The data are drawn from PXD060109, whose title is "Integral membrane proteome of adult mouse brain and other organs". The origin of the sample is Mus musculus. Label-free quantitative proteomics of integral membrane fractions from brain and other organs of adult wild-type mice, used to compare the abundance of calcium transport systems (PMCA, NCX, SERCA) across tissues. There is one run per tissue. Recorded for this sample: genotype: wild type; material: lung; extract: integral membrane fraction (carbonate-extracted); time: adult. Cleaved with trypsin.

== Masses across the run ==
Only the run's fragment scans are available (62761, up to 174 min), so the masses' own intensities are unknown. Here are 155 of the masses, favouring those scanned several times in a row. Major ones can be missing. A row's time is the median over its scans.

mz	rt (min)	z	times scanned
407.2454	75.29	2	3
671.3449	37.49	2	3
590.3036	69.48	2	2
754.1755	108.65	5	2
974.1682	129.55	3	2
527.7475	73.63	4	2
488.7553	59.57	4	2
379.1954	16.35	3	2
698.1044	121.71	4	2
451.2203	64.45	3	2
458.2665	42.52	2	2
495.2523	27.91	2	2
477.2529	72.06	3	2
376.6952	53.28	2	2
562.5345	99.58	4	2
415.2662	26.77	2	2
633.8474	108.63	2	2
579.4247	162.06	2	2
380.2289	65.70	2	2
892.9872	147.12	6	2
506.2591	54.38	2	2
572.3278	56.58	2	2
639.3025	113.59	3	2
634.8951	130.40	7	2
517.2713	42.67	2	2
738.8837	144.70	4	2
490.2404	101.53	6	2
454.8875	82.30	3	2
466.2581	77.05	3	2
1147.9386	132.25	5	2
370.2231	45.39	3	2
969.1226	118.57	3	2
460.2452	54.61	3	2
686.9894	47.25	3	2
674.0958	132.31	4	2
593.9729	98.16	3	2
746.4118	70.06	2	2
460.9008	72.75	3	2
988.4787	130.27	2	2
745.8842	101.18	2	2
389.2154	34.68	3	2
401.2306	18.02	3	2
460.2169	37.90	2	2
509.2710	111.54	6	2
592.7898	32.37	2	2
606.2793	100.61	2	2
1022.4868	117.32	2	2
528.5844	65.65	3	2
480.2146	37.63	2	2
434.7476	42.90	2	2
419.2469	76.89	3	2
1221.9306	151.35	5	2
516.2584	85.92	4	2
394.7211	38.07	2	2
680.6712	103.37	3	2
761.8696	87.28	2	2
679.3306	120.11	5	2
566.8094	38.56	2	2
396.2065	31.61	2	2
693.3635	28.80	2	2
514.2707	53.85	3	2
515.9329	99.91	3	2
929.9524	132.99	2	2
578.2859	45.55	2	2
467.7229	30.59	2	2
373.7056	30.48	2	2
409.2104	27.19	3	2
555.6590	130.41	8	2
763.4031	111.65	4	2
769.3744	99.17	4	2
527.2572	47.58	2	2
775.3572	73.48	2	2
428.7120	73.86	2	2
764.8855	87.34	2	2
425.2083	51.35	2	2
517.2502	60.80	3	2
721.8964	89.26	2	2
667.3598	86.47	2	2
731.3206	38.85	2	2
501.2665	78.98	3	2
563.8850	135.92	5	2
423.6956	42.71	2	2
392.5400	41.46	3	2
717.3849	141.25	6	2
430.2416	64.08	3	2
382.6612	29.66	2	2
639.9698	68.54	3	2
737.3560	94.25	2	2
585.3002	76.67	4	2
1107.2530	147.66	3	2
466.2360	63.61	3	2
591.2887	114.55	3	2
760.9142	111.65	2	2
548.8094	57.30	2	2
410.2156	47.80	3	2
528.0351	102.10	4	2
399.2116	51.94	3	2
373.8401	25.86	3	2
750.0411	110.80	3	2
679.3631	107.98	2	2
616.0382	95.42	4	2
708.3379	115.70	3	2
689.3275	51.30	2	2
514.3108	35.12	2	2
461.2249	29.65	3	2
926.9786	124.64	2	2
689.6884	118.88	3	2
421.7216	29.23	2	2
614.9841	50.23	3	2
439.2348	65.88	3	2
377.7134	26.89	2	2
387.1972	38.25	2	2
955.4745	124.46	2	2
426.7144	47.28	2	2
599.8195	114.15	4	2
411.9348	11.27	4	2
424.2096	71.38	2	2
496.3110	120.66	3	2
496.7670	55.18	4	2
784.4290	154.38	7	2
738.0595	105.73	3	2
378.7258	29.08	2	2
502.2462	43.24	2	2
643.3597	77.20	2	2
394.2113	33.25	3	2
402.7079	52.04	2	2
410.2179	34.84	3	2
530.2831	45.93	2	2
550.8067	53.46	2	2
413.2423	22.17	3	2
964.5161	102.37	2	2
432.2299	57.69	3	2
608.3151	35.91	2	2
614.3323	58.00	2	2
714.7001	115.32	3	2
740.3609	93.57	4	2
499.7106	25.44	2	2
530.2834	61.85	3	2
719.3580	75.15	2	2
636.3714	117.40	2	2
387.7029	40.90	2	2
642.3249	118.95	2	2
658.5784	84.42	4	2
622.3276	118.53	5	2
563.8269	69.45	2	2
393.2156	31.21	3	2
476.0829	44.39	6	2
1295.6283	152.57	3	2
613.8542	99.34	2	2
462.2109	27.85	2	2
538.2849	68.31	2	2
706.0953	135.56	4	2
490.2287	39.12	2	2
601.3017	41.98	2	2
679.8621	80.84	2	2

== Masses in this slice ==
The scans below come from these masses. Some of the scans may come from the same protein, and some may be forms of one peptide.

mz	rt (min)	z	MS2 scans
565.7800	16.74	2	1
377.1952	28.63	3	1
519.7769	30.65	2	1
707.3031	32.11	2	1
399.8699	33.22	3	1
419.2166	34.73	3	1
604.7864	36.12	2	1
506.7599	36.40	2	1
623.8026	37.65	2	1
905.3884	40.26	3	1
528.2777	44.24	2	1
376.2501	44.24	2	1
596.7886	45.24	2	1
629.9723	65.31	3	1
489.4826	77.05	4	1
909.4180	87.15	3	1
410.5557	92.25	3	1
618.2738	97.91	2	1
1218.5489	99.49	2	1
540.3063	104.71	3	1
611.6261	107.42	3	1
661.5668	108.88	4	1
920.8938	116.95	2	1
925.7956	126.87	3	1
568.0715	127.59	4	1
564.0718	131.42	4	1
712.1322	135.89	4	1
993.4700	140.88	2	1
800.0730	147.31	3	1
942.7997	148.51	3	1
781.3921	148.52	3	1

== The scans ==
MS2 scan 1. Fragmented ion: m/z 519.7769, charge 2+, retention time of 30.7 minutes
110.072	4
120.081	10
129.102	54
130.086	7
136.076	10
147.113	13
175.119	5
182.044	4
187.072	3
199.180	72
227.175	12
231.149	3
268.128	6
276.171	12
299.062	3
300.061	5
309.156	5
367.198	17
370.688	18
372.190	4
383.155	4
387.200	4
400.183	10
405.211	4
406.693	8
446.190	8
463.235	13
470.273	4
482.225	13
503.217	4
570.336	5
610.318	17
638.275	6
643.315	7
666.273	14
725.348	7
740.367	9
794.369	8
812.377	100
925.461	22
Matched peaks: y1-H2O = 129.102, y1-NH3 = 130.086, imm(Y) = 136.076, y1 = 147.113, a2 = 199.180, b2 = 227.175, y3 = 367.198, y7²⁺ = 406.693, internal-SDKD = 446.190, y8²⁺ = 463.235, y4 = 482.225, y5 = 610.318, y6 = 725.348, y7-H2O = 794.369, y7 = 812.377, y8 = 925.461
Hits:
  IISDKDGYK - confident, 99%
Protein: Dipeptidyl peptidase 4 (Dpp4, P28843)

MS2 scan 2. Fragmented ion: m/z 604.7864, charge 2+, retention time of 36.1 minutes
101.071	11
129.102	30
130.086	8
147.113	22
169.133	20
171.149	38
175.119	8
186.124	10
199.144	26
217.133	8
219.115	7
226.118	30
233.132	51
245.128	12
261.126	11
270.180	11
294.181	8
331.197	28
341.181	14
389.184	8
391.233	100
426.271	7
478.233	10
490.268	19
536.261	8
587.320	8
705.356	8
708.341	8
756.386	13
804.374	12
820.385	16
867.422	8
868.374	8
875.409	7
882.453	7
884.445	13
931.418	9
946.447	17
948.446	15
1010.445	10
Matched peaks: imm(Q) = 101.071, y1-H2O = 129.102, y1-NH3 = 130.086, y1 = 147.113, a2 = 233.132, b2 = 261.126, y3 = 331.197, b3 = 389.184, y4 = 478.233, y6 = 705.356, y7-CH4SO = 756.386, y7 = 820.385, y8-CH4SO = 884.445, y8-NH3 = 931.418, y8 = 948.446
Hits:
  M(+15.99)LQDVQM(+15.99)PSK - confident, 99%
Protein: Dipeptidyl peptidase 4 (Dpp4, P28843)

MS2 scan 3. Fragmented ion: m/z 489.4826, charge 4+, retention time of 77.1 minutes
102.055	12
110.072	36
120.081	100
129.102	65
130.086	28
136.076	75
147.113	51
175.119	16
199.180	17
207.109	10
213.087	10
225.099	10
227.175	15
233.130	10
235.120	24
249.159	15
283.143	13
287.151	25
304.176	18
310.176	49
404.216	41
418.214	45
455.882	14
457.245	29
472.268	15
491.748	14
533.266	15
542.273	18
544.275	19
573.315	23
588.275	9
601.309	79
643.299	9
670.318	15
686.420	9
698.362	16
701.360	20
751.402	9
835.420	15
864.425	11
Matched peaks: imm(E) = 102.055, imm(H) = 110.072, imm(F) = 120.081, y1-H2O = 129.102, y1-NH3 = 130.086, imm(Y) = 136.076, y1 = 147.113, internal-PH = 235.120, b2-NH3 = 287.151, b2 = 304.176, y2 = 310.176, b7²⁺ = 418.214, y3 = 457.245, b4 = 472.268, b8²⁺ = 491.748, b9-H2O²⁺ = 533.266, b9²⁺ = 542.273, y4 = 544.275, a5 = 573.315, b5 = 601.309, b11²⁺ = 643.299, y6 = 670.318, b6 = 698.362, b7 = 835.420
Hits:
  FRPAEPHFTSDGS(-18.01)SFYK - likely, 75%
  FRPAEPHFTSDGSS(-18.01)FYK - unlikely, 5%
  something unlisted - unlikely, 20%
Protein: Dipeptidyl peptidase 4 (Dpp4, P28843), if the peptide is right

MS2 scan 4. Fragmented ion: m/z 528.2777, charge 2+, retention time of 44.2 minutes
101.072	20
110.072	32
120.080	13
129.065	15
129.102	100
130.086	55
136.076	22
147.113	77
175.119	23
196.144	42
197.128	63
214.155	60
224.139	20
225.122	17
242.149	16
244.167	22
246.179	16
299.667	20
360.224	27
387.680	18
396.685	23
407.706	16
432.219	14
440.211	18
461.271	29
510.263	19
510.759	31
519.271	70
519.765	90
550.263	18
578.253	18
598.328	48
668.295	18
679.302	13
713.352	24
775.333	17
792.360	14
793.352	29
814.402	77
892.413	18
Matched peaks: a1 = 101.072, imm(H) = 110.072, y1-H2O = 129.102, y1-NH3 = 130.086, y1 = 147.113, a2 = 214.155, b2-H2O = 224.139, b2-NH3 = 225.122, b2 = 242.149, y2 = 246.179, y5²⁺ = 299.667, y3 = 360.224, b7-H2O²⁺ = 396.685, y7²⁺ = 407.706, b4-H2O = 440.211, y4 = 461.271, precursor-H2O²⁺ = 519.271, precursor-NH3²⁺ = 519.765, b5-NH3 = 578.253, y5 = 598.328, b6-NH3 = 679.302, y6 = 713.352, b7-H2O = 792.360, b7-NH3 = 793.352, y7 = 814.402, b8-NH3 = 892.413
Hits:
  QLTDHTNVK - confident, 99%
Protein: Dipeptidyl peptidase 4 (Dpp4, P28843)

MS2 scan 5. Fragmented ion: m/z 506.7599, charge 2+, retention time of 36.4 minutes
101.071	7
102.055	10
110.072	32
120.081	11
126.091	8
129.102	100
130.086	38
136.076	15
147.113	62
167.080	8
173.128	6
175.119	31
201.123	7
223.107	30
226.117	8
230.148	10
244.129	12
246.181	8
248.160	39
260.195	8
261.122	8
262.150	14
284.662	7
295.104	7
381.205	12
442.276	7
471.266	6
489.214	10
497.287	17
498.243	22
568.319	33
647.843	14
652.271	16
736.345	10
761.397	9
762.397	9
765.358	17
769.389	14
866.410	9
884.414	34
Matched peaks: imm(F) = 120.081, y1-H2O = 129.102, y1-NH3 = 130.086, y1 = 147.113, b2-H2O = 226.117, y2-H2O = 230.148, b2 = 244.129, y2 = 248.160, precursor-NH3²⁺ = 498.243, b5 = 652.271, b6 = 765.358, y6 = 769.389, b7 = 866.410, y7 = 884.414
Hits:
  KDC(+57.02)TFITK - confident, 99%
Protein: Dipeptidyl peptidase 4 (Dpp4, P28843)

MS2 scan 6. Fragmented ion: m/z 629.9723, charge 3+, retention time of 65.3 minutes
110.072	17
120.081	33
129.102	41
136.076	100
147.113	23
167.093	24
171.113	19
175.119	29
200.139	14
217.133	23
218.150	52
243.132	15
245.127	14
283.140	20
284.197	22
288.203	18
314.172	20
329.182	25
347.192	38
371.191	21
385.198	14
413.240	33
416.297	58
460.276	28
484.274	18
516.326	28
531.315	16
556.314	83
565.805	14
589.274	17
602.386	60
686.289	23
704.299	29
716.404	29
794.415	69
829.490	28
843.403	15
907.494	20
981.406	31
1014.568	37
Matched peaks: imm(H) = 110.072, imm(Y) = 136.076, a1 = 167.093, y1 = 175.119, y4 = 516.326, b6-H2O = 686.289, b6 = 704.299, y6 = 794.415, y7 = 907.494, b8 = 981.406
Hits:
  H(+57.02)SYTASYNIYDVNKR - unlikely, 30%
  something unlisted - likely, 70%
Protein: Dipeptidyl peptidase 4 (Dpp4, P28843), if the peptide is right

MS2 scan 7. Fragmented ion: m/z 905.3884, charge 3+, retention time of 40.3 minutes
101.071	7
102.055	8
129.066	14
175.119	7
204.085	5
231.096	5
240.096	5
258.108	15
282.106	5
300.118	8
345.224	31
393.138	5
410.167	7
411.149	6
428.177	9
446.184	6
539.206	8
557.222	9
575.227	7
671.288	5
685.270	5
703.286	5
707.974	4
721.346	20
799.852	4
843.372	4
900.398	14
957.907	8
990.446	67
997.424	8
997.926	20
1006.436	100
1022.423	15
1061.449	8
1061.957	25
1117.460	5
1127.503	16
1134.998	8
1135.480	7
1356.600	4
Matched peaks: a2 = 101.071, imm(E) = 102.055, b2 = 129.066, y1 = 175.119, internal-TE = 231.096, b3-H2O = 240.096, b3 = 258.108, y3 = 345.224, b5-H2O = 428.177, b5 = 446.184, b6-H2O = 557.222, b6 = 575.227, b7-H2O = 685.270, b7 = 703.286, y7 = 721.346, y15²⁺ = 799.852, y16²⁺ = 843.372, y17²⁺ = 900.398, y18²⁺ = 957.907, y10 = 990.446, y19-NH3²⁺ = 997.926, y19²⁺ = 1006.436, y20-H2O²⁺ = 1061.449, y20-NH3²⁺ = 1061.957, y11 = 1127.503, y21²⁺ = 1134.998, y13 = 1356.600
Hits:
  GAESTEQPDNSNQTQHPGDSSSDGLR - confident, 99%
Protein: Homocysteine-responsive endoplasmic reticulum-resident ubiquitin-like domain member 1 protein (Herpud1, Q9JJK5)

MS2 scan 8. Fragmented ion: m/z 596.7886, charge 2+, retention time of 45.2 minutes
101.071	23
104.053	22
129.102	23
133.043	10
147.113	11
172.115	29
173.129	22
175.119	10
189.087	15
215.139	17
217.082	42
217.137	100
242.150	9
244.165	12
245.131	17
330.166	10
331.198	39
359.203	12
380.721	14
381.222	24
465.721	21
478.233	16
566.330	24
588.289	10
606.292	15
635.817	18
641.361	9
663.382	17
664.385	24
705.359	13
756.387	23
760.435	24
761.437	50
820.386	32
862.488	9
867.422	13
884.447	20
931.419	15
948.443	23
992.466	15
Against scan 2, the neutral mass is about 16.00 Da lighter. The peaks in common include scan 2's y1, y3, y4, y6, y7 and y8. Shifted by that mass: that scan's b2 to 245.131.
Matched peaks: imm(Q) = 101.071, imm(M) = 104.053, y1-H2O = 129.102, y1 = 147.113, a2 = 217.137, b2 = 245.131, y3 = 331.198, y8-H2O²⁺ = 465.721, y4 = 478.233, y5 = 606.292, y6-CH4SO = 641.361, y6 = 705.359, y7-CH4SO = 756.387, y7 = 820.386, y8-CH4SO = 884.447, y8-NH3 = 931.419, y8 = 948.443
Hits:
  MLQDVQM(+15.99)PSK - confident, 99%
Protein: Dipeptidyl peptidase 4 (Dpp4, P28843)
Further peaks fit a co-eluting peptide: SEITPPPPQPK/2 at m/z 595.82, with b2 = 217.082, y2 = 244.165, b3 = 330.166, y5 = 566.330, y6 = 663.382, y7 = 760.435

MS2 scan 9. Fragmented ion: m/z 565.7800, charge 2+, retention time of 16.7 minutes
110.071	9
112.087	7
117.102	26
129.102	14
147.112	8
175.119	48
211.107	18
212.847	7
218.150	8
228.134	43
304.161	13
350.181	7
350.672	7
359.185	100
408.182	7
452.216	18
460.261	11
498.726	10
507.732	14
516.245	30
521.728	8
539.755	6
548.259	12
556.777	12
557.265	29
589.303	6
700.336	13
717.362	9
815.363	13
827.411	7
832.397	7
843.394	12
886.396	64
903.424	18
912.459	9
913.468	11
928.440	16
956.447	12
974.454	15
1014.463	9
Matched peaks: imm(R-NH3) = 112.087, y1 = 175.119, b2-NH3 = 211.107, b2 = 228.134, y2 = 304.161, y5-H2O²⁺ = 350.181, y5-NH3²⁺ = 350.672, y5²⁺ = 359.185, y6-NH3²⁺ = 408.182, y7²⁺ = 452.216, y3 = 460.261, y8-NH3²⁺ = 507.732, y8²⁺ = 516.245, precursor-H2O²⁺ = 556.777, precursor-NH3²⁺ = 557.265, y4 = 589.303, y5-NH3 = 700.336, y5 = 717.362, y6-NH3 = 815.363, y6 = 832.397, y7-NH3 = 886.396, y7 = 903.424, a8 = 928.440, b8 = 956.447, y8-NH3 = 1014.463
Hits:
  VQADQERER - confident, 99%
Protein: Leucine-rich repeat-containing protein 59 (Lrrc59, Q922Q8)

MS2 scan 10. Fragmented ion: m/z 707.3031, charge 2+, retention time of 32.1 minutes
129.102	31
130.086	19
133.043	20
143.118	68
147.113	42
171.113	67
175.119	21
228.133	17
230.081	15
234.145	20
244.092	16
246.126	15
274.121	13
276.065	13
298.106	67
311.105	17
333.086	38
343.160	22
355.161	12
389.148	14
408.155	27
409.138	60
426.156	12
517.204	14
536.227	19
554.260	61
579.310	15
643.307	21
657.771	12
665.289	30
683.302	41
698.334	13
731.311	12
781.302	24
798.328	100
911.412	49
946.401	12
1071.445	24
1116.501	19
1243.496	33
Matched peaks: y1-H2O = 129.102, y1-NH3 = 130.086, imm(C(cam)) = 133.043, a2 = 143.118, y1 = 147.113, b2 = 171.113, b3 = 228.133, internal-AGD = 244.092, internal-C(+57.02)L-CO = 246.126, internal-C(+57.02)L = 274.121, internal-DC(+57.02) = 276.065, y2 = 298.106, internal-GDC(+57.02) = 333.086, b4 = 343.160, internal-DC(+57.02)L = 389.148, y3-H2O = 408.155, y3-NH3 = 409.138, y8²⁺ = 536.227, y4 = 554.260, y11²⁺ = 657.771, y5-H2O = 665.289, y5 = 683.302, y6-NH3 = 781.302, y6 = 798.328, y7 = 911.412, y8 = 1071.445, b10 = 1116.501, y10 = 1243.496
Hits:
  VAGDC(+57.02)LDEKQC(+47.98)K - probable, 90%
Protein: Leucine-rich repeat-containing protein 59 (Lrrc59, Q922Q8)

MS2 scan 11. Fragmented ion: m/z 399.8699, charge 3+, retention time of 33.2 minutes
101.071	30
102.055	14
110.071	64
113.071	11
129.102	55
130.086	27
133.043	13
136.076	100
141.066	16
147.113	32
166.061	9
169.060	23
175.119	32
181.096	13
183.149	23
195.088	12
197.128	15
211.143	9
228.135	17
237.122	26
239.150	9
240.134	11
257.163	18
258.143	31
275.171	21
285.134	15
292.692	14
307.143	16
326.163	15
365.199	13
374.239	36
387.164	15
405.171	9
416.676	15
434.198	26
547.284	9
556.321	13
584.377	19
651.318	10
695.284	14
Matched peaks: imm(E) = 102.055, imm(H) = 110.071, y1 = 175.119, b5²⁺ = 326.163, y4 = 434.198, y5 = 547.284, b5 = 651.318
Hits:
  HRDLELSGDR - probable, 90%
Protein: Homocysteine-responsive endoplasmic reticulum-resident ubiquitin-like domain member 1 protein (Herpud1, Q9JJK5)

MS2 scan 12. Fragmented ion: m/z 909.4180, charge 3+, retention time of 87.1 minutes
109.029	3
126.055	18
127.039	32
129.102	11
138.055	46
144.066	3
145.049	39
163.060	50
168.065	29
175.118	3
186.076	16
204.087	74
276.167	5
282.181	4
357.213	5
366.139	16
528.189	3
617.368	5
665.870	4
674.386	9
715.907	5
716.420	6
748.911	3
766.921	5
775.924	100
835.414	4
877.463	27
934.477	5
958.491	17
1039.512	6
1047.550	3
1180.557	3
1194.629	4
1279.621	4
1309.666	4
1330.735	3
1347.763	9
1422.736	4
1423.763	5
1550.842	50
Matched peaks: HexNAc fragment oxonium = 138.055, HexNAc fragment oxonium = 144.066, HexNAc-2H2O oxonium = 168.065, y1 = 175.118, HexNAc-H2O oxonium = 186.076, HexNAc oxonium = 204.087, y2 = 276.167, b3 = 357.213, HexHexNAc oxonium = 366.139, Hex2HexNAc oxonium = 528.189, b5 = 617.368, Y0²⁺ = 674.386, Y1²⁺ = 775.924, Y2²⁺ = 877.463, Y3²⁺ = 958.491, Y4²⁺ = 1039.512, Y0 = 1347.763, Y1 = 1550.842
Hits:
  KLDFIVLN(+1378.48)ETR - probable, 90%
Protein: Dipeptidyl peptidase 4 (Dpp4, P28843)

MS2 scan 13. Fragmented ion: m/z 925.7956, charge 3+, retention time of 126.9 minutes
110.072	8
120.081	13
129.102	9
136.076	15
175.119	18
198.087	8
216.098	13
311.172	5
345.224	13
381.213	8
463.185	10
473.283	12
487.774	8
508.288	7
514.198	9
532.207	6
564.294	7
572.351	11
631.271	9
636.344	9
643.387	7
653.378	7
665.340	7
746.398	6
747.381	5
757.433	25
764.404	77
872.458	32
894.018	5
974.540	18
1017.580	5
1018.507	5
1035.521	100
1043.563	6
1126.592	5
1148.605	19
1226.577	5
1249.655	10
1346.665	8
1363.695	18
Matched peaks: imm(H) = 110.072, imm(Y) = 136.076, y1 = 175.119, internal-NT-H2O = 198.087, internal-NT = 216.098, y3 = 345.224, internal-PLC(+47.98)T = 463.185, y4 = 473.283, b9²⁺ = 487.774, b5 = 508.288, y5 = 572.351, b6 = 636.344, y6 = 643.387, b7-H2O = 746.398, b7-NH3 = 747.381, y7 = 757.433, b7 = 764.404, y8 = 872.458, b9 = 974.540, y9 = 1035.521, y10 = 1148.605, b11 = 1226.577, y11 = 1249.655, y12-NH3 = 1346.665, y12 = 1363.695
Hits:
  VTGLHQQPLC(+47.98)TSVNTIYDNAVQGLR - probable, 85%
  something unlisted - unlikely, 15%
Protein: Leucine-rich repeat-containing protein 59 (Lrrc59, Q922Q8)

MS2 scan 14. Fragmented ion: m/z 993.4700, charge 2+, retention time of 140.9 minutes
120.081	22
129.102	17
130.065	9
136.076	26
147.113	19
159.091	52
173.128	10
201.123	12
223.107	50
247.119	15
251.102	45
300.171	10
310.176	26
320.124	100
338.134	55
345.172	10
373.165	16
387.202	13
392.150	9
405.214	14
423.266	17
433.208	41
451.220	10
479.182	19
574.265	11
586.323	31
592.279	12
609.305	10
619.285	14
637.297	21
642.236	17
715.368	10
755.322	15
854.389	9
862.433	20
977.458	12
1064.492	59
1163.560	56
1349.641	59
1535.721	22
Matched peaks: imm(F) = 120.081, y1-H2O = 129.102, imm(Y) = 136.076, y1 = 147.113, imm(W) = 159.091, internal-SL-CO = 173.128, internal-SL = 201.123, a2 = 223.107, b2 = 251.102, internal-LW = 300.171, y2 = 310.176, b3-H2O = 320.124, b3 = 338.134, internal-WW-CO = 345.172, internal-WW = 373.165, internal-SLW = 387.202, b4-H2O = 433.208, b4 = 451.220, y4 = 586.323, a5 = 609.305, b5-H2O = 619.285, b5 = 637.297, y5 = 715.368, y6 = 862.433, y7 = 977.458, y8 = 1064.492, y9 = 1163.560, y10 = 1349.641, y11 = 1535.721
Hits:
  SYSLWWVSDFEYLYK - confident, 99%
Protein: Dipeptidyl peptidase 4 (Dpp4, P28843)

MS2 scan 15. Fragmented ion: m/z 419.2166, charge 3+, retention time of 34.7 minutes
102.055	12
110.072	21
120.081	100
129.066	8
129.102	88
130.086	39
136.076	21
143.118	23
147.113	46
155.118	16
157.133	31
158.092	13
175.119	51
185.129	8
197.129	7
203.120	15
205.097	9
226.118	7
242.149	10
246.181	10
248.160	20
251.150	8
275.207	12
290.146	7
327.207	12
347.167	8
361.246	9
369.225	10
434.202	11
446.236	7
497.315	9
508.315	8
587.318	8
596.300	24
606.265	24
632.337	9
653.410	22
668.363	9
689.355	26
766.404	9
Matched peaks: imm(F) = 120.081, y1-H2O = 129.102, y1-NH3 = 130.086, y1 = 147.113, b2-H2O = 226.118, y2 = 248.160, y3 = 361.246, y7-NH3²⁺ = 434.202, y4 = 508.315
Hits:
  DKKDC(+57.02)TFITK - probable, 90%
Protein: Dipeptidyl peptidase 4 (Dpp4, P28843)

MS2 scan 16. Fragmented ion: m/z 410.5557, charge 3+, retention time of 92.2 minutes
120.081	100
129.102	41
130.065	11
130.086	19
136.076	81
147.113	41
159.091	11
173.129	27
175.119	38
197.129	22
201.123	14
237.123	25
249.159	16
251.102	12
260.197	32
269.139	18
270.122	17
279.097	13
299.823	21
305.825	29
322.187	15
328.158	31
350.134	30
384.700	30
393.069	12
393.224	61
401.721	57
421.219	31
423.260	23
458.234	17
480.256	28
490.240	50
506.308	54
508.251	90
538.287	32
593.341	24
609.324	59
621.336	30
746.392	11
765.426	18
Matched peaks: y1-H2O = 129.102, y1-NH3 = 130.086, imm(Y) = 136.076, y1 = 147.113, internal-SL-CO = 173.129, internal-SL = 201.123, internal-YS = 251.102, y2 = 260.197, internal-DY = 279.097, internal-ADY = 350.134, a3 = 393.224, b3 = 421.219, y3 = 423.260, a4 = 480.256, b4-H2O = 490.240, b4 = 508.251, y4 = 538.287, a5 = 593.341, y5 = 609.324, b5 = 621.336
Hits:
  RTYSLADYLK - confident, 99%
Protein: Dipeptidyl peptidase 4 (Dpp4, P28843)

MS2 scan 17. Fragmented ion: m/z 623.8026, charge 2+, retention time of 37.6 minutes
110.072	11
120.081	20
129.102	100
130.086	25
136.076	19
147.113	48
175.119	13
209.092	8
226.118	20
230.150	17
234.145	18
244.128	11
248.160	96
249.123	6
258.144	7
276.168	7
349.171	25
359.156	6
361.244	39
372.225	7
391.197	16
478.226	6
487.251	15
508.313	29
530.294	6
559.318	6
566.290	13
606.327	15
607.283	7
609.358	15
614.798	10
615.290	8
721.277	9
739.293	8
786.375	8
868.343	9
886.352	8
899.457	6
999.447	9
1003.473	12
Against scan 15, the neutral mass is about 9.04 Da lighter. Recurring here: scan 15's y1, y2, y3 and y4.
Matched peaks: imm(F) = 120.081, y1-H2O = 129.102, y1-NH3 = 130.086, y1 = 147.113, b2-H2O = 226.118, y2-H2O = 230.150, b2 = 244.128, y2 = 248.160, internal-TF = 249.123, y3 = 361.244, b3 = 372.225, b4 = 487.251, y4 = 508.313, y9²⁺ = 566.290, y5 = 609.358, precursor-H2O²⁺ = 614.798, precursor-NH3²⁺ = 615.290, b6-H2O = 721.277, b6 = 739.293, b7-H2O = 868.343, b7 = 886.352, b8 = 999.447, y8 = 1003.473
Hits:
  DKKDC(+47.98)TFITK - probable, 90%
Protein: Dipeptidyl peptidase 4 (Dpp4, P28843)

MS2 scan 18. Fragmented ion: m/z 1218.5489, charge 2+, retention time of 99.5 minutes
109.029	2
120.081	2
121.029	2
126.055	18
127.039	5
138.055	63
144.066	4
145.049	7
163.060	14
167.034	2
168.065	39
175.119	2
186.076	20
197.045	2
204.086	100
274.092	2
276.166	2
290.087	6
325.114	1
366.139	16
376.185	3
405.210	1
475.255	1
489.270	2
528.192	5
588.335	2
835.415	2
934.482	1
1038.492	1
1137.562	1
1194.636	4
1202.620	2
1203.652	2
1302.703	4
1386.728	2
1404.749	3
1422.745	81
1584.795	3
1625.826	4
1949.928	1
Matched peaks: imm(F) = 120.081, HexNAc fragment oxonium = 138.055, HexNAc fragment oxonium = 144.066, HexNAc-2H2O oxonium = 168.065, y1 = 175.119, HexNAc-H2O oxonium = 186.076, HexNAc oxonium = 204.086, y2 = 276.166, HexHexNAc oxonium = 366.139, b3 = 376.185, y3 = 405.210, internal-DFIV = 475.255, b4 = 489.270, Hex2HexNAc oxonium = 528.192, b5 = 588.335, Y1 = 1422.745, Y2 = 1625.826, Y4 = 1949.928
Hits:
  LDFIVLN(+1216.42)ETR - probable, 90%
Protein: Dipeptidyl peptidase 4 (Dpp4, P28843)

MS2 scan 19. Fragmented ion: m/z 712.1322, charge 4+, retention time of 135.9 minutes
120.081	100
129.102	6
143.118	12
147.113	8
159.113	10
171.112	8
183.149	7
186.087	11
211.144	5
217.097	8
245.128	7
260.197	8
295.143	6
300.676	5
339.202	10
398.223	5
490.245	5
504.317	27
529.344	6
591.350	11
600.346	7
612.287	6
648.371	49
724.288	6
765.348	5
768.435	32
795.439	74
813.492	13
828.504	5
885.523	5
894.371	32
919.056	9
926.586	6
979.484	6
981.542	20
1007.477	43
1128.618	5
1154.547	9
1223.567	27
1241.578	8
Matched peaks: imm(F) = 120.081, b2 = 295.143, y6²⁺ = 300.676, internal-PIQ = 339.202, y6 = 600.346, y8 = 768.435
Hits:
  FFIVNIDSLSSSSSAAPIQIPAPASVAR - possible, 60%
  something unlisted - possible, 40%
Protein: Dipeptidyl peptidase 4 (Dpp4, P28843), if the peptide is right

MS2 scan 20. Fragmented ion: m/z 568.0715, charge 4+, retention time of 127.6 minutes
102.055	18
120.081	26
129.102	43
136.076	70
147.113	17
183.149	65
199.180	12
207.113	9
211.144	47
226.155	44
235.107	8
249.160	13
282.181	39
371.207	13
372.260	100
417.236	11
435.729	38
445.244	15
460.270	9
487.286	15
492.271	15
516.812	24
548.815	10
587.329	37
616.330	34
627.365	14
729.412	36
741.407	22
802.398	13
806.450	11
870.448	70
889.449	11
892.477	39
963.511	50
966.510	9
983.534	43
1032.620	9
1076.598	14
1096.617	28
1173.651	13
Matched peaks: imm(E) = 102.055, y1-H2O = 129.102, imm(Y) = 136.076, y1 = 147.113, internal-PL-CO = 183.149, internal-AY-CO = 207.113, internal-PL = 211.144, internal-PK = 226.155, internal-AY = 235.107, internal-PLA = 282.181, b6²⁺ = 371.207, y3 = 372.260, b7²⁺ = 435.729, internal-PLAY = 445.244, y4 = 487.286, b8²⁺ = 492.271, b9²⁺ = 548.815, y10²⁺ = 587.329, y5 = 616.330, b5 = 627.365, y6 = 729.412, b6 = 741.407, b7-CH4SO = 806.450, b7 = 870.448, y7 = 892.477, y8 = 963.511, b8-NH3 = 966.510, b8 = 983.534, b9-CH4SO = 1032.620, y9 = 1076.598, b9 = 1096.617, y10 = 1173.651
Hits:
  M(+15.99)LRPLNELLPLAYIEDPKK - confident, 99%
Protein: Murinoglobulin-1 (Mug1, P28665)

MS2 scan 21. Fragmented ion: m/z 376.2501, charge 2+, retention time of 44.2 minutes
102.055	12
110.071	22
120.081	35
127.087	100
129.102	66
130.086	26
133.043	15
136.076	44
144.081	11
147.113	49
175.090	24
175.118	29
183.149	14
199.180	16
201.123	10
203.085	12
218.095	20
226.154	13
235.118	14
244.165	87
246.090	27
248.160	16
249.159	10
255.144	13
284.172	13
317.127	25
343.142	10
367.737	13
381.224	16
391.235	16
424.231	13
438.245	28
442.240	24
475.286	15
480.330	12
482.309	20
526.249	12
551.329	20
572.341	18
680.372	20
Matched peaks: none
Hits: no peptide assigned

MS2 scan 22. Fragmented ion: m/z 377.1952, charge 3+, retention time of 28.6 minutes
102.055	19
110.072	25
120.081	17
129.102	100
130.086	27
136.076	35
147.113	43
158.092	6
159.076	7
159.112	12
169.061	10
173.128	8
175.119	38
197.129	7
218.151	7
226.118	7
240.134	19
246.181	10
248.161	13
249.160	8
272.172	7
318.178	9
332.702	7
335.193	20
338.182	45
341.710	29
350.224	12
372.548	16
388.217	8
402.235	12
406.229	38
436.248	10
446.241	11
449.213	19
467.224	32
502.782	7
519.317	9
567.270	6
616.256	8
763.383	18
Matched peaks: none
Hits: unidentified

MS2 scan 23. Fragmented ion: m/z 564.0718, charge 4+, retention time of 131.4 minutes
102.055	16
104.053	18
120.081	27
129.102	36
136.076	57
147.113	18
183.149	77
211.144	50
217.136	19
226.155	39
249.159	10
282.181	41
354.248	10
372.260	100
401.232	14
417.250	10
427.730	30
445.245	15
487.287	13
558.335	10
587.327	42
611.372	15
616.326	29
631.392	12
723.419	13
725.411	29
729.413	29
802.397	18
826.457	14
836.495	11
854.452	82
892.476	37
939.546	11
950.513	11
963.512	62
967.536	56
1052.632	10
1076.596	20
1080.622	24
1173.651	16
Relative to scan 20, this peptide measures about 16.00 Da lighter. The peaks in common include that scan's y4, y5, y6, y7, y8, y9, y10 and y10²⁺. Moved by the same mass, divided by the ion's charge: scan 20's b5 to 611.372, b6 to 725.411, b7 to 854.452, b7²⁺ to 427.730, b8 to 967.536.
Matched peaks: imm(E) = 102.055, imm(M) = 104.053, y1-H2O = 129.102, imm(Y) = 136.076, y1 = 147.113, internal-PL-CO = 183.149, internal-PL = 211.144, a2 = 217.136, internal-PK = 226.155, internal-PLA = 282.181, y3-H2O = 354.248, y3 = 372.260, b3 = 401.232, b7²⁺ = 427.730, internal-PLAY = 445.245, y4 = 487.287, y10²⁺ = 587.327, b5 = 611.372, y5 = 616.326, b6 = 725.411, y6 = 729.413, a7 = 826.457, b7 = 854.452, y7 = 892.476, a8 = 939.546, b8-NH3 = 950.513, y8 = 963.512, b8 = 967.536, a9 = 1052.632, y9 = 1076.596, b9 = 1080.622, y10 = 1173.651
Hits:
  MLRPLNELLPLAYIEDPKK - confident, 99%
Protein: Murinoglobulin-1 (Mug1, P28665)

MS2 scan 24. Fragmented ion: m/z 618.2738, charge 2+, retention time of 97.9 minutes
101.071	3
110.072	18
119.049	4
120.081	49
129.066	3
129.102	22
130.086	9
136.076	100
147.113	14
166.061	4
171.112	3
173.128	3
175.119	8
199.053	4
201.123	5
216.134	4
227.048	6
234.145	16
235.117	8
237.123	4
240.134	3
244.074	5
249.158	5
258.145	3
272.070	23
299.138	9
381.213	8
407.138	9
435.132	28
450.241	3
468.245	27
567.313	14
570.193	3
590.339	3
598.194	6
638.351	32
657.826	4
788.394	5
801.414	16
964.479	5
Matched peaks: imm(F) = 120.081, y1-H2O = 129.102, y1-NH3 = 130.086, imm(Y) = 136.076, y1 = 147.113, internal-AV = 171.112, y2-H2O = 216.134, y2 = 234.145, internal-AVS-H2O = 240.134, a2 = 244.074, internal-AVS = 258.145, b2 = 272.070, y3 = 381.213, a3 = 407.138, b3 = 435.132, y4 = 468.245, y5 = 567.313, b4 = 598.194, y6 = 638.351, y7 = 801.414, y8 = 964.479
Hits:
  C(+57.02)Q(-17.03)YYAVSFSK - probable, 90%
Protein: Dipeptidyl peptidase 4 (Dpp4, P28843)

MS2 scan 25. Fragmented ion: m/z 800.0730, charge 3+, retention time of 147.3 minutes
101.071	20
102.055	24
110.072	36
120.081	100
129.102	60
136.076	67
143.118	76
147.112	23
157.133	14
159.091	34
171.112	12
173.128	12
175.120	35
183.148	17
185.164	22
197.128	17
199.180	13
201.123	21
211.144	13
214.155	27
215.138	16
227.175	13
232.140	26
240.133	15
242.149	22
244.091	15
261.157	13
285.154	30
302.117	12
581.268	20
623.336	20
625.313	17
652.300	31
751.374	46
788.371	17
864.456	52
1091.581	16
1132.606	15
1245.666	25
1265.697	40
Matched peaks: imm(E) = 102.055, imm(F) = 120.081, imm(Y) = 136.076, a1 = 143.118, imm(W) = 159.091, b1 = 171.112, y1 = 175.120, internal-II-CO = 199.180, internal-II = 227.175, y2 = 232.140, internal-EN = 244.091, b2 = 285.154, y5 = 581.268, b5-H2O = 625.313, y6 = 652.300, y7 = 751.374, b6-H2O = 788.371, y8 = 864.456, y10 = 1091.581
Hits:
  (+57.02)-LNWATYLASTENIIVASFDGR - unlikely, 35%
  something unlisted - likely, 65%
Protein: Dipeptidyl peptidase 4 (Dpp4, P28843), if the peptide is right

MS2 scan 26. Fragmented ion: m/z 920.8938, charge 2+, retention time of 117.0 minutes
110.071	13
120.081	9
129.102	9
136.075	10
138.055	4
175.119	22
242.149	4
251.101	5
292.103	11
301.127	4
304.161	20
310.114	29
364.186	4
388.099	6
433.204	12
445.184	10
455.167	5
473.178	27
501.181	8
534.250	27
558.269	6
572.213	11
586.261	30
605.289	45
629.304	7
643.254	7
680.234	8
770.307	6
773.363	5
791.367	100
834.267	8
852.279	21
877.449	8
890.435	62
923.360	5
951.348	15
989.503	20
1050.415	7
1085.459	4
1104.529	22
Matched peaks: imm(H) = 110.071, imm(Y) = 136.075, y1 = 175.119, b3-H2O = 292.103, internal-HY = 301.127, y2 = 304.161, b3 = 310.114, y3 = 433.204, a4 = 445.184, b4-H2O = 455.167, b4 = 473.178, y4 = 534.250, a5 = 558.269, b5 = 586.261, y5 = 605.289, y6-H2O = 773.363, y6 = 791.367, b7-H2O = 834.267, b7 = 852.279, y7 = 890.435, a8 = 923.360, b8 = 951.348, y8 = 989.503, b9 = 1050.415, y9 = 1104.529
Hits:
  GDHYLC(+47.98)DVVWATEER - probable, 90%
Protein: Dipeptidyl peptidase 4 (Dpp4, P28843)

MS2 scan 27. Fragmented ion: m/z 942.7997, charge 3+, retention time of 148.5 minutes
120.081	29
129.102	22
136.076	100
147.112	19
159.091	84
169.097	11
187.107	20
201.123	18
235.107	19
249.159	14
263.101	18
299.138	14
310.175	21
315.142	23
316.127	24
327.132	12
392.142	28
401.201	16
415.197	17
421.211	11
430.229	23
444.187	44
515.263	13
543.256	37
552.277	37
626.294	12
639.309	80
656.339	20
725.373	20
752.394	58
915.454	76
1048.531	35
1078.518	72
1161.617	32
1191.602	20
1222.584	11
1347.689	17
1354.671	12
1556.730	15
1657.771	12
Matched peaks: y1-H2O = 129.102, imm(Y) = 136.076, y1 = 147.112, imm(W) = 159.091, internal-IS = 201.123, internal-YY-CO = 299.138, y2 = 310.175, b3 = 315.142, internal-WE = 316.127, internal-YY = 327.132, internal-SIEA = 401.201, internal-WEV = 415.197, y3-NH3 = 421.211, b4 = 444.187, a5 = 515.263, b5 = 543.256, y4 = 552.277, y5 = 639.309, b6 = 656.339, y6 = 752.394, y7 = 915.454, y8 = 1078.518, y9 = 1191.602, y10 = 1354.671, y12 = 1556.730, y13 = 1657.771
Hits:
  GAWEVISIEALTSDYLYYISNQYK - confident, 99%
Protein: Dipeptidyl peptidase 4 (Dpp4, P28843)
Further peaks fit a co-eluting peptide: DFEFWLSEAEGLLAMK/2 at m/z 943.45, with b2 = 263.101, b3 = 392.142, y10 = 1048.531, y11 = 1161.617, y12 = 1347.689

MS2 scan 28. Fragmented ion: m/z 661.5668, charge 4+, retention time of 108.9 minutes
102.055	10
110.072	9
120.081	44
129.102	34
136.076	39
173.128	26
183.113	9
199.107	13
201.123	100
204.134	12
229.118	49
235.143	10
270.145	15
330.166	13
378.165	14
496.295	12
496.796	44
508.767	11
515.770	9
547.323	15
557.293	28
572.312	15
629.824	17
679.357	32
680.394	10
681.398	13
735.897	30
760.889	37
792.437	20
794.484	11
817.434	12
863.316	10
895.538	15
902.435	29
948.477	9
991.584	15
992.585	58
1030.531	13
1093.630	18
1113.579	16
Matched peaks: imm(E) = 102.055, imm(H) = 110.072, imm(F) = 120.081, y1-H2O = 129.102, imm(Y) = 136.076, a2 = 173.128, b2-H2O = 183.113, internal-PT = 199.107, b2 = 201.123, internal-DI = 229.118, b3-H2O = 270.145, internal-YVD = 378.165, y9²⁺ = 515.770, y10²⁺ = 572.312, y11²⁺ = 629.824, y12²⁺ = 679.357, y13²⁺ = 760.889, y14²⁺ = 817.434, b8 = 863.316, y8 = 902.435, y16²⁺ = 948.477, y9 = 1030.531
Hits:
  LSSSDEEDFLYVDIKGPTHEFSK - probable, 90%
Protein: Murinoglobulin-1 (Mug1, P28665)

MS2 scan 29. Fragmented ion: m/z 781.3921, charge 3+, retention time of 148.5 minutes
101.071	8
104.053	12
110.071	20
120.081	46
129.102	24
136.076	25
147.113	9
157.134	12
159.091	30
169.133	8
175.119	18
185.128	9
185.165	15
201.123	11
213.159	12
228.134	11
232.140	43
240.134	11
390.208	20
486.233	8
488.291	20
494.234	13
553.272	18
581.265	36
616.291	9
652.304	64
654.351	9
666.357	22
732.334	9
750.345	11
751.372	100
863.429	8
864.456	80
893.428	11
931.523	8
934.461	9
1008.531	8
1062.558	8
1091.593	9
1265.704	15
Matched peaks: imm(F) = 120.081, imm(Y) = 136.076, internal-LA-CO = 157.134, imm(W) = 159.091, y1 = 175.119, internal-LA = 185.128, internal-IV-CO = 185.165, a2 = 201.123, internal-IV = 213.159, internal-NI = 228.134, y2 = 232.140, b4 = 486.233, y4 = 494.234, y5 = 581.265, y6 = 652.304, b6-H2O = 732.334, b6 = 750.345, y7 = 751.372, b7 = 863.429, y8 = 864.456, b8 = 934.461
Hits:
  LN(+0.98)WATYLASTENIIVASFDGR - likely, 75%
  something unlisted - unlikely, 25%
Protein: Dipeptidyl peptidase 4 (Dpp4, P28843), if the peptide is right

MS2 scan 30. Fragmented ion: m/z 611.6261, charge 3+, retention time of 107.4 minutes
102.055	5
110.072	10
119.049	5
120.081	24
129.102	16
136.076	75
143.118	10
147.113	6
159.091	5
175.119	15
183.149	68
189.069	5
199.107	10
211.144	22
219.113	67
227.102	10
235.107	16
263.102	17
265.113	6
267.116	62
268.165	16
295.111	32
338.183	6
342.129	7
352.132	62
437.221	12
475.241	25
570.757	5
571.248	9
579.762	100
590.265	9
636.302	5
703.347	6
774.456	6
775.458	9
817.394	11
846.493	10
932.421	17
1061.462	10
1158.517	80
Matched peaks: imm(E) = 102.055, imm(H) = 110.072, imm(Y) = 136.076, y1 = 175.119, internal-LP-CO = 183.149, internal-MG = 189.069, internal-PE-CO = 199.107, internal-LP = 211.144, internal-PE = 227.102, a2 = 267.116, internal-GLP = 268.165, b2 = 295.111, y2 = 338.183, internal-PED = 342.129, b3 = 352.132, y3 = 475.241, y9-H2O²⁺ = 570.757, y9-NH3²⁺ = 571.248, y9²⁺ = 579.762, y4 = 590.265, y10²⁺ = 636.302, y5 = 703.347, y6 = 817.394, y7 = 932.421, y8 = 1061.462, y9 = 1158.517
Hits:
  YMGLPIPEDNLDHYR - confident, 99%
Protein: Dipeptidyl peptidase 4 (Dpp4, P28843)

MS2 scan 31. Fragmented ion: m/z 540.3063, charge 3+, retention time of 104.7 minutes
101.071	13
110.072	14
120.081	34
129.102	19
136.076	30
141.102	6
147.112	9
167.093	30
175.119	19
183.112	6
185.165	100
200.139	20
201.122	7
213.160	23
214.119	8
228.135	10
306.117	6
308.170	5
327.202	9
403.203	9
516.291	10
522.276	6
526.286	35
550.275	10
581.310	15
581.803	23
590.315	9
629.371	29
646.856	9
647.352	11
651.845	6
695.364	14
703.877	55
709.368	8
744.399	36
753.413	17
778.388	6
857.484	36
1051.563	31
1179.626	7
Matched peaks: imm(Q) = 101.071, imm(H) = 110.072, y1 = 175.119, a2 = 185.165, internal-NL-CO = 200.139, b2 = 213.160, internal-VN = 214.119, internal-NL = 228.135, internal-H(+57.02)L = 308.170, b3 = 327.202, y3 = 403.203, y4 = 516.291, y8²⁺ = 526.286, internal-NLQH(+57.02) = 550.275, y9-H2O²⁺ = 581.310, y9-NH3²⁺ = 581.803, y9²⁺ = 590.315, y5 = 629.371, y10²⁺ = 646.856, y10²⁺ M+1 = 647.352, y11-NH3²⁺ = 695.364, y11²⁺ = 703.877, y6 = 744.399, y12²⁺ = 753.413, y7 = 857.484, y8 = 1051.563, y9 = 1179.626
Hits:
  LVNLQH(+57.02)LDLLNNR - likely, 75%
  something unlisted - unlikely, 25%
Protein: Leucine-rich repeat-containing protein 59 (Lrrc59, Q922Q8), if the peptide is right

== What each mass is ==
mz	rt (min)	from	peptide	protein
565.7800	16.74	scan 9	VQADQERER	Lrrc59
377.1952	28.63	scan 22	unknown	-
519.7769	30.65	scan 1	IISDKDGYK	Dpp4
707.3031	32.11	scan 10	VAGDC(+57.02)LDEKQC(+47.98)K	Lrrc59
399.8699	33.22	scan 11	HRDLELSGDR	Herpud1
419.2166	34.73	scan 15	DKKDC(+57.02)TFITK	Dpp4
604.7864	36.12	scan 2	M(+15.99)LQDVQM(+15.99)PSK	Dpp4
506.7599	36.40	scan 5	KDC(+57.02)TFITK	Dpp4
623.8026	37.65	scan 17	DKKDC(+47.98)TFITK	Dpp4
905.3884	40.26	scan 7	GAESTEQPDNSNQTQHPGDSSSDGLR	Herpud1
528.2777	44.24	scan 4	QLTDHTNVK	Dpp4
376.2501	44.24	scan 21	unknown	-
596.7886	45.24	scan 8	MLQDVQM(+15.99)PSK	Dpp4
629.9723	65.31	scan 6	H(+57.02)SYTASYNIYDVNKR (only a guess)	Dpp4, if the peptide is right
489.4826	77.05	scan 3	FRPAEPHFTSDGS(-18.01)SFYK (uncertain)	Dpp4, if the peptide is right
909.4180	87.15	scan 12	KLDFIVLN(+1378.48)ETR	Dpp4
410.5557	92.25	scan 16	RTYSLADYLK	Dpp4
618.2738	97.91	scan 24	C(+57.02)Q(-17.03)YYAVSFSK	Dpp4
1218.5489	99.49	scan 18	LDFIVLN(+1216.42)ETR	Dpp4
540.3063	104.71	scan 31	LVNLQH(+57.02)LDLLNNR (uncertain)	Lrrc59, if the peptide is right
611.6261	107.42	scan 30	YMGLPIPEDNLDHYR	Dpp4
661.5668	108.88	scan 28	LSSSDEEDFLYVDIKGPTHEFSK	Mug1
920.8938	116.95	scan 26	GDHYLC(+47.98)DVVWATEER	Dpp4
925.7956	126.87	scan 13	VTGLHQQPLC(+47.98)TSVNTIYDNAVQGLR	Lrrc59
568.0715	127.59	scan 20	M(+15.99)LRPLNELLPLAYIEDPKK	Mug1
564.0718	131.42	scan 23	MLRPLNELLPLAYIEDPKK	Mug1
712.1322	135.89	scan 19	FFIVNIDSLSSSSSAAPIQIPAPASVAR (uncertain)	Dpp4, if the peptide is right
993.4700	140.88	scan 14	SYSLWWVSDFEYLYK	Dpp4
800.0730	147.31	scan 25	(+57.02)-LNWATYLASTENIIVASFDGR (only a guess)	Dpp4, if the peptide is right
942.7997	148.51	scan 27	GAWEVISIEALTSDYLYYISNQYK	Dpp4
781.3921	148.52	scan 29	LN(+0.98)WATYLASTENIIVASFDGR (uncertain)	Dpp4, if the peptide is right

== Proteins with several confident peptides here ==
- Scans 1, 2, 4, 5, 8, 12, 14, 15, 16, 17, 18, 24, 26, 27 and 30: 13 peptides of Dipeptidyl peptidase 4 (Dpp4, P28843). These scans cover residues 39-48, 55-69, 290-304, 368-376, 384-417, 429-437, 448-457, 497-517 and 664-678 of its 760 residues. Scans 3, 6, 19, 25 and 29 may belong here too.
- Scans 7 and 11: 2 peptides of Homocysteine-responsive endoplasmic reticulum-resident ubiquitin-like domain member 1 protein (Herpud1, Q9JJK5). These scans cover residues 21-30 and 101-126 of its 391 residues.
- Scans 9, 10 and 13: 3 peptides of Leucine-rich repeat-containing protein 59 (Lrrc59, Q922Q8). These scans cover residues 127-138, 151-159 and 268-292 of its 307 residues. Scan 31 may belong here too.
- Scans 20, 23 and 28: 2 peptides of Murinoglobulin-1 (Mug1, P28665). These scans cover residues 94-116 and 154-172 of its 1476 residues.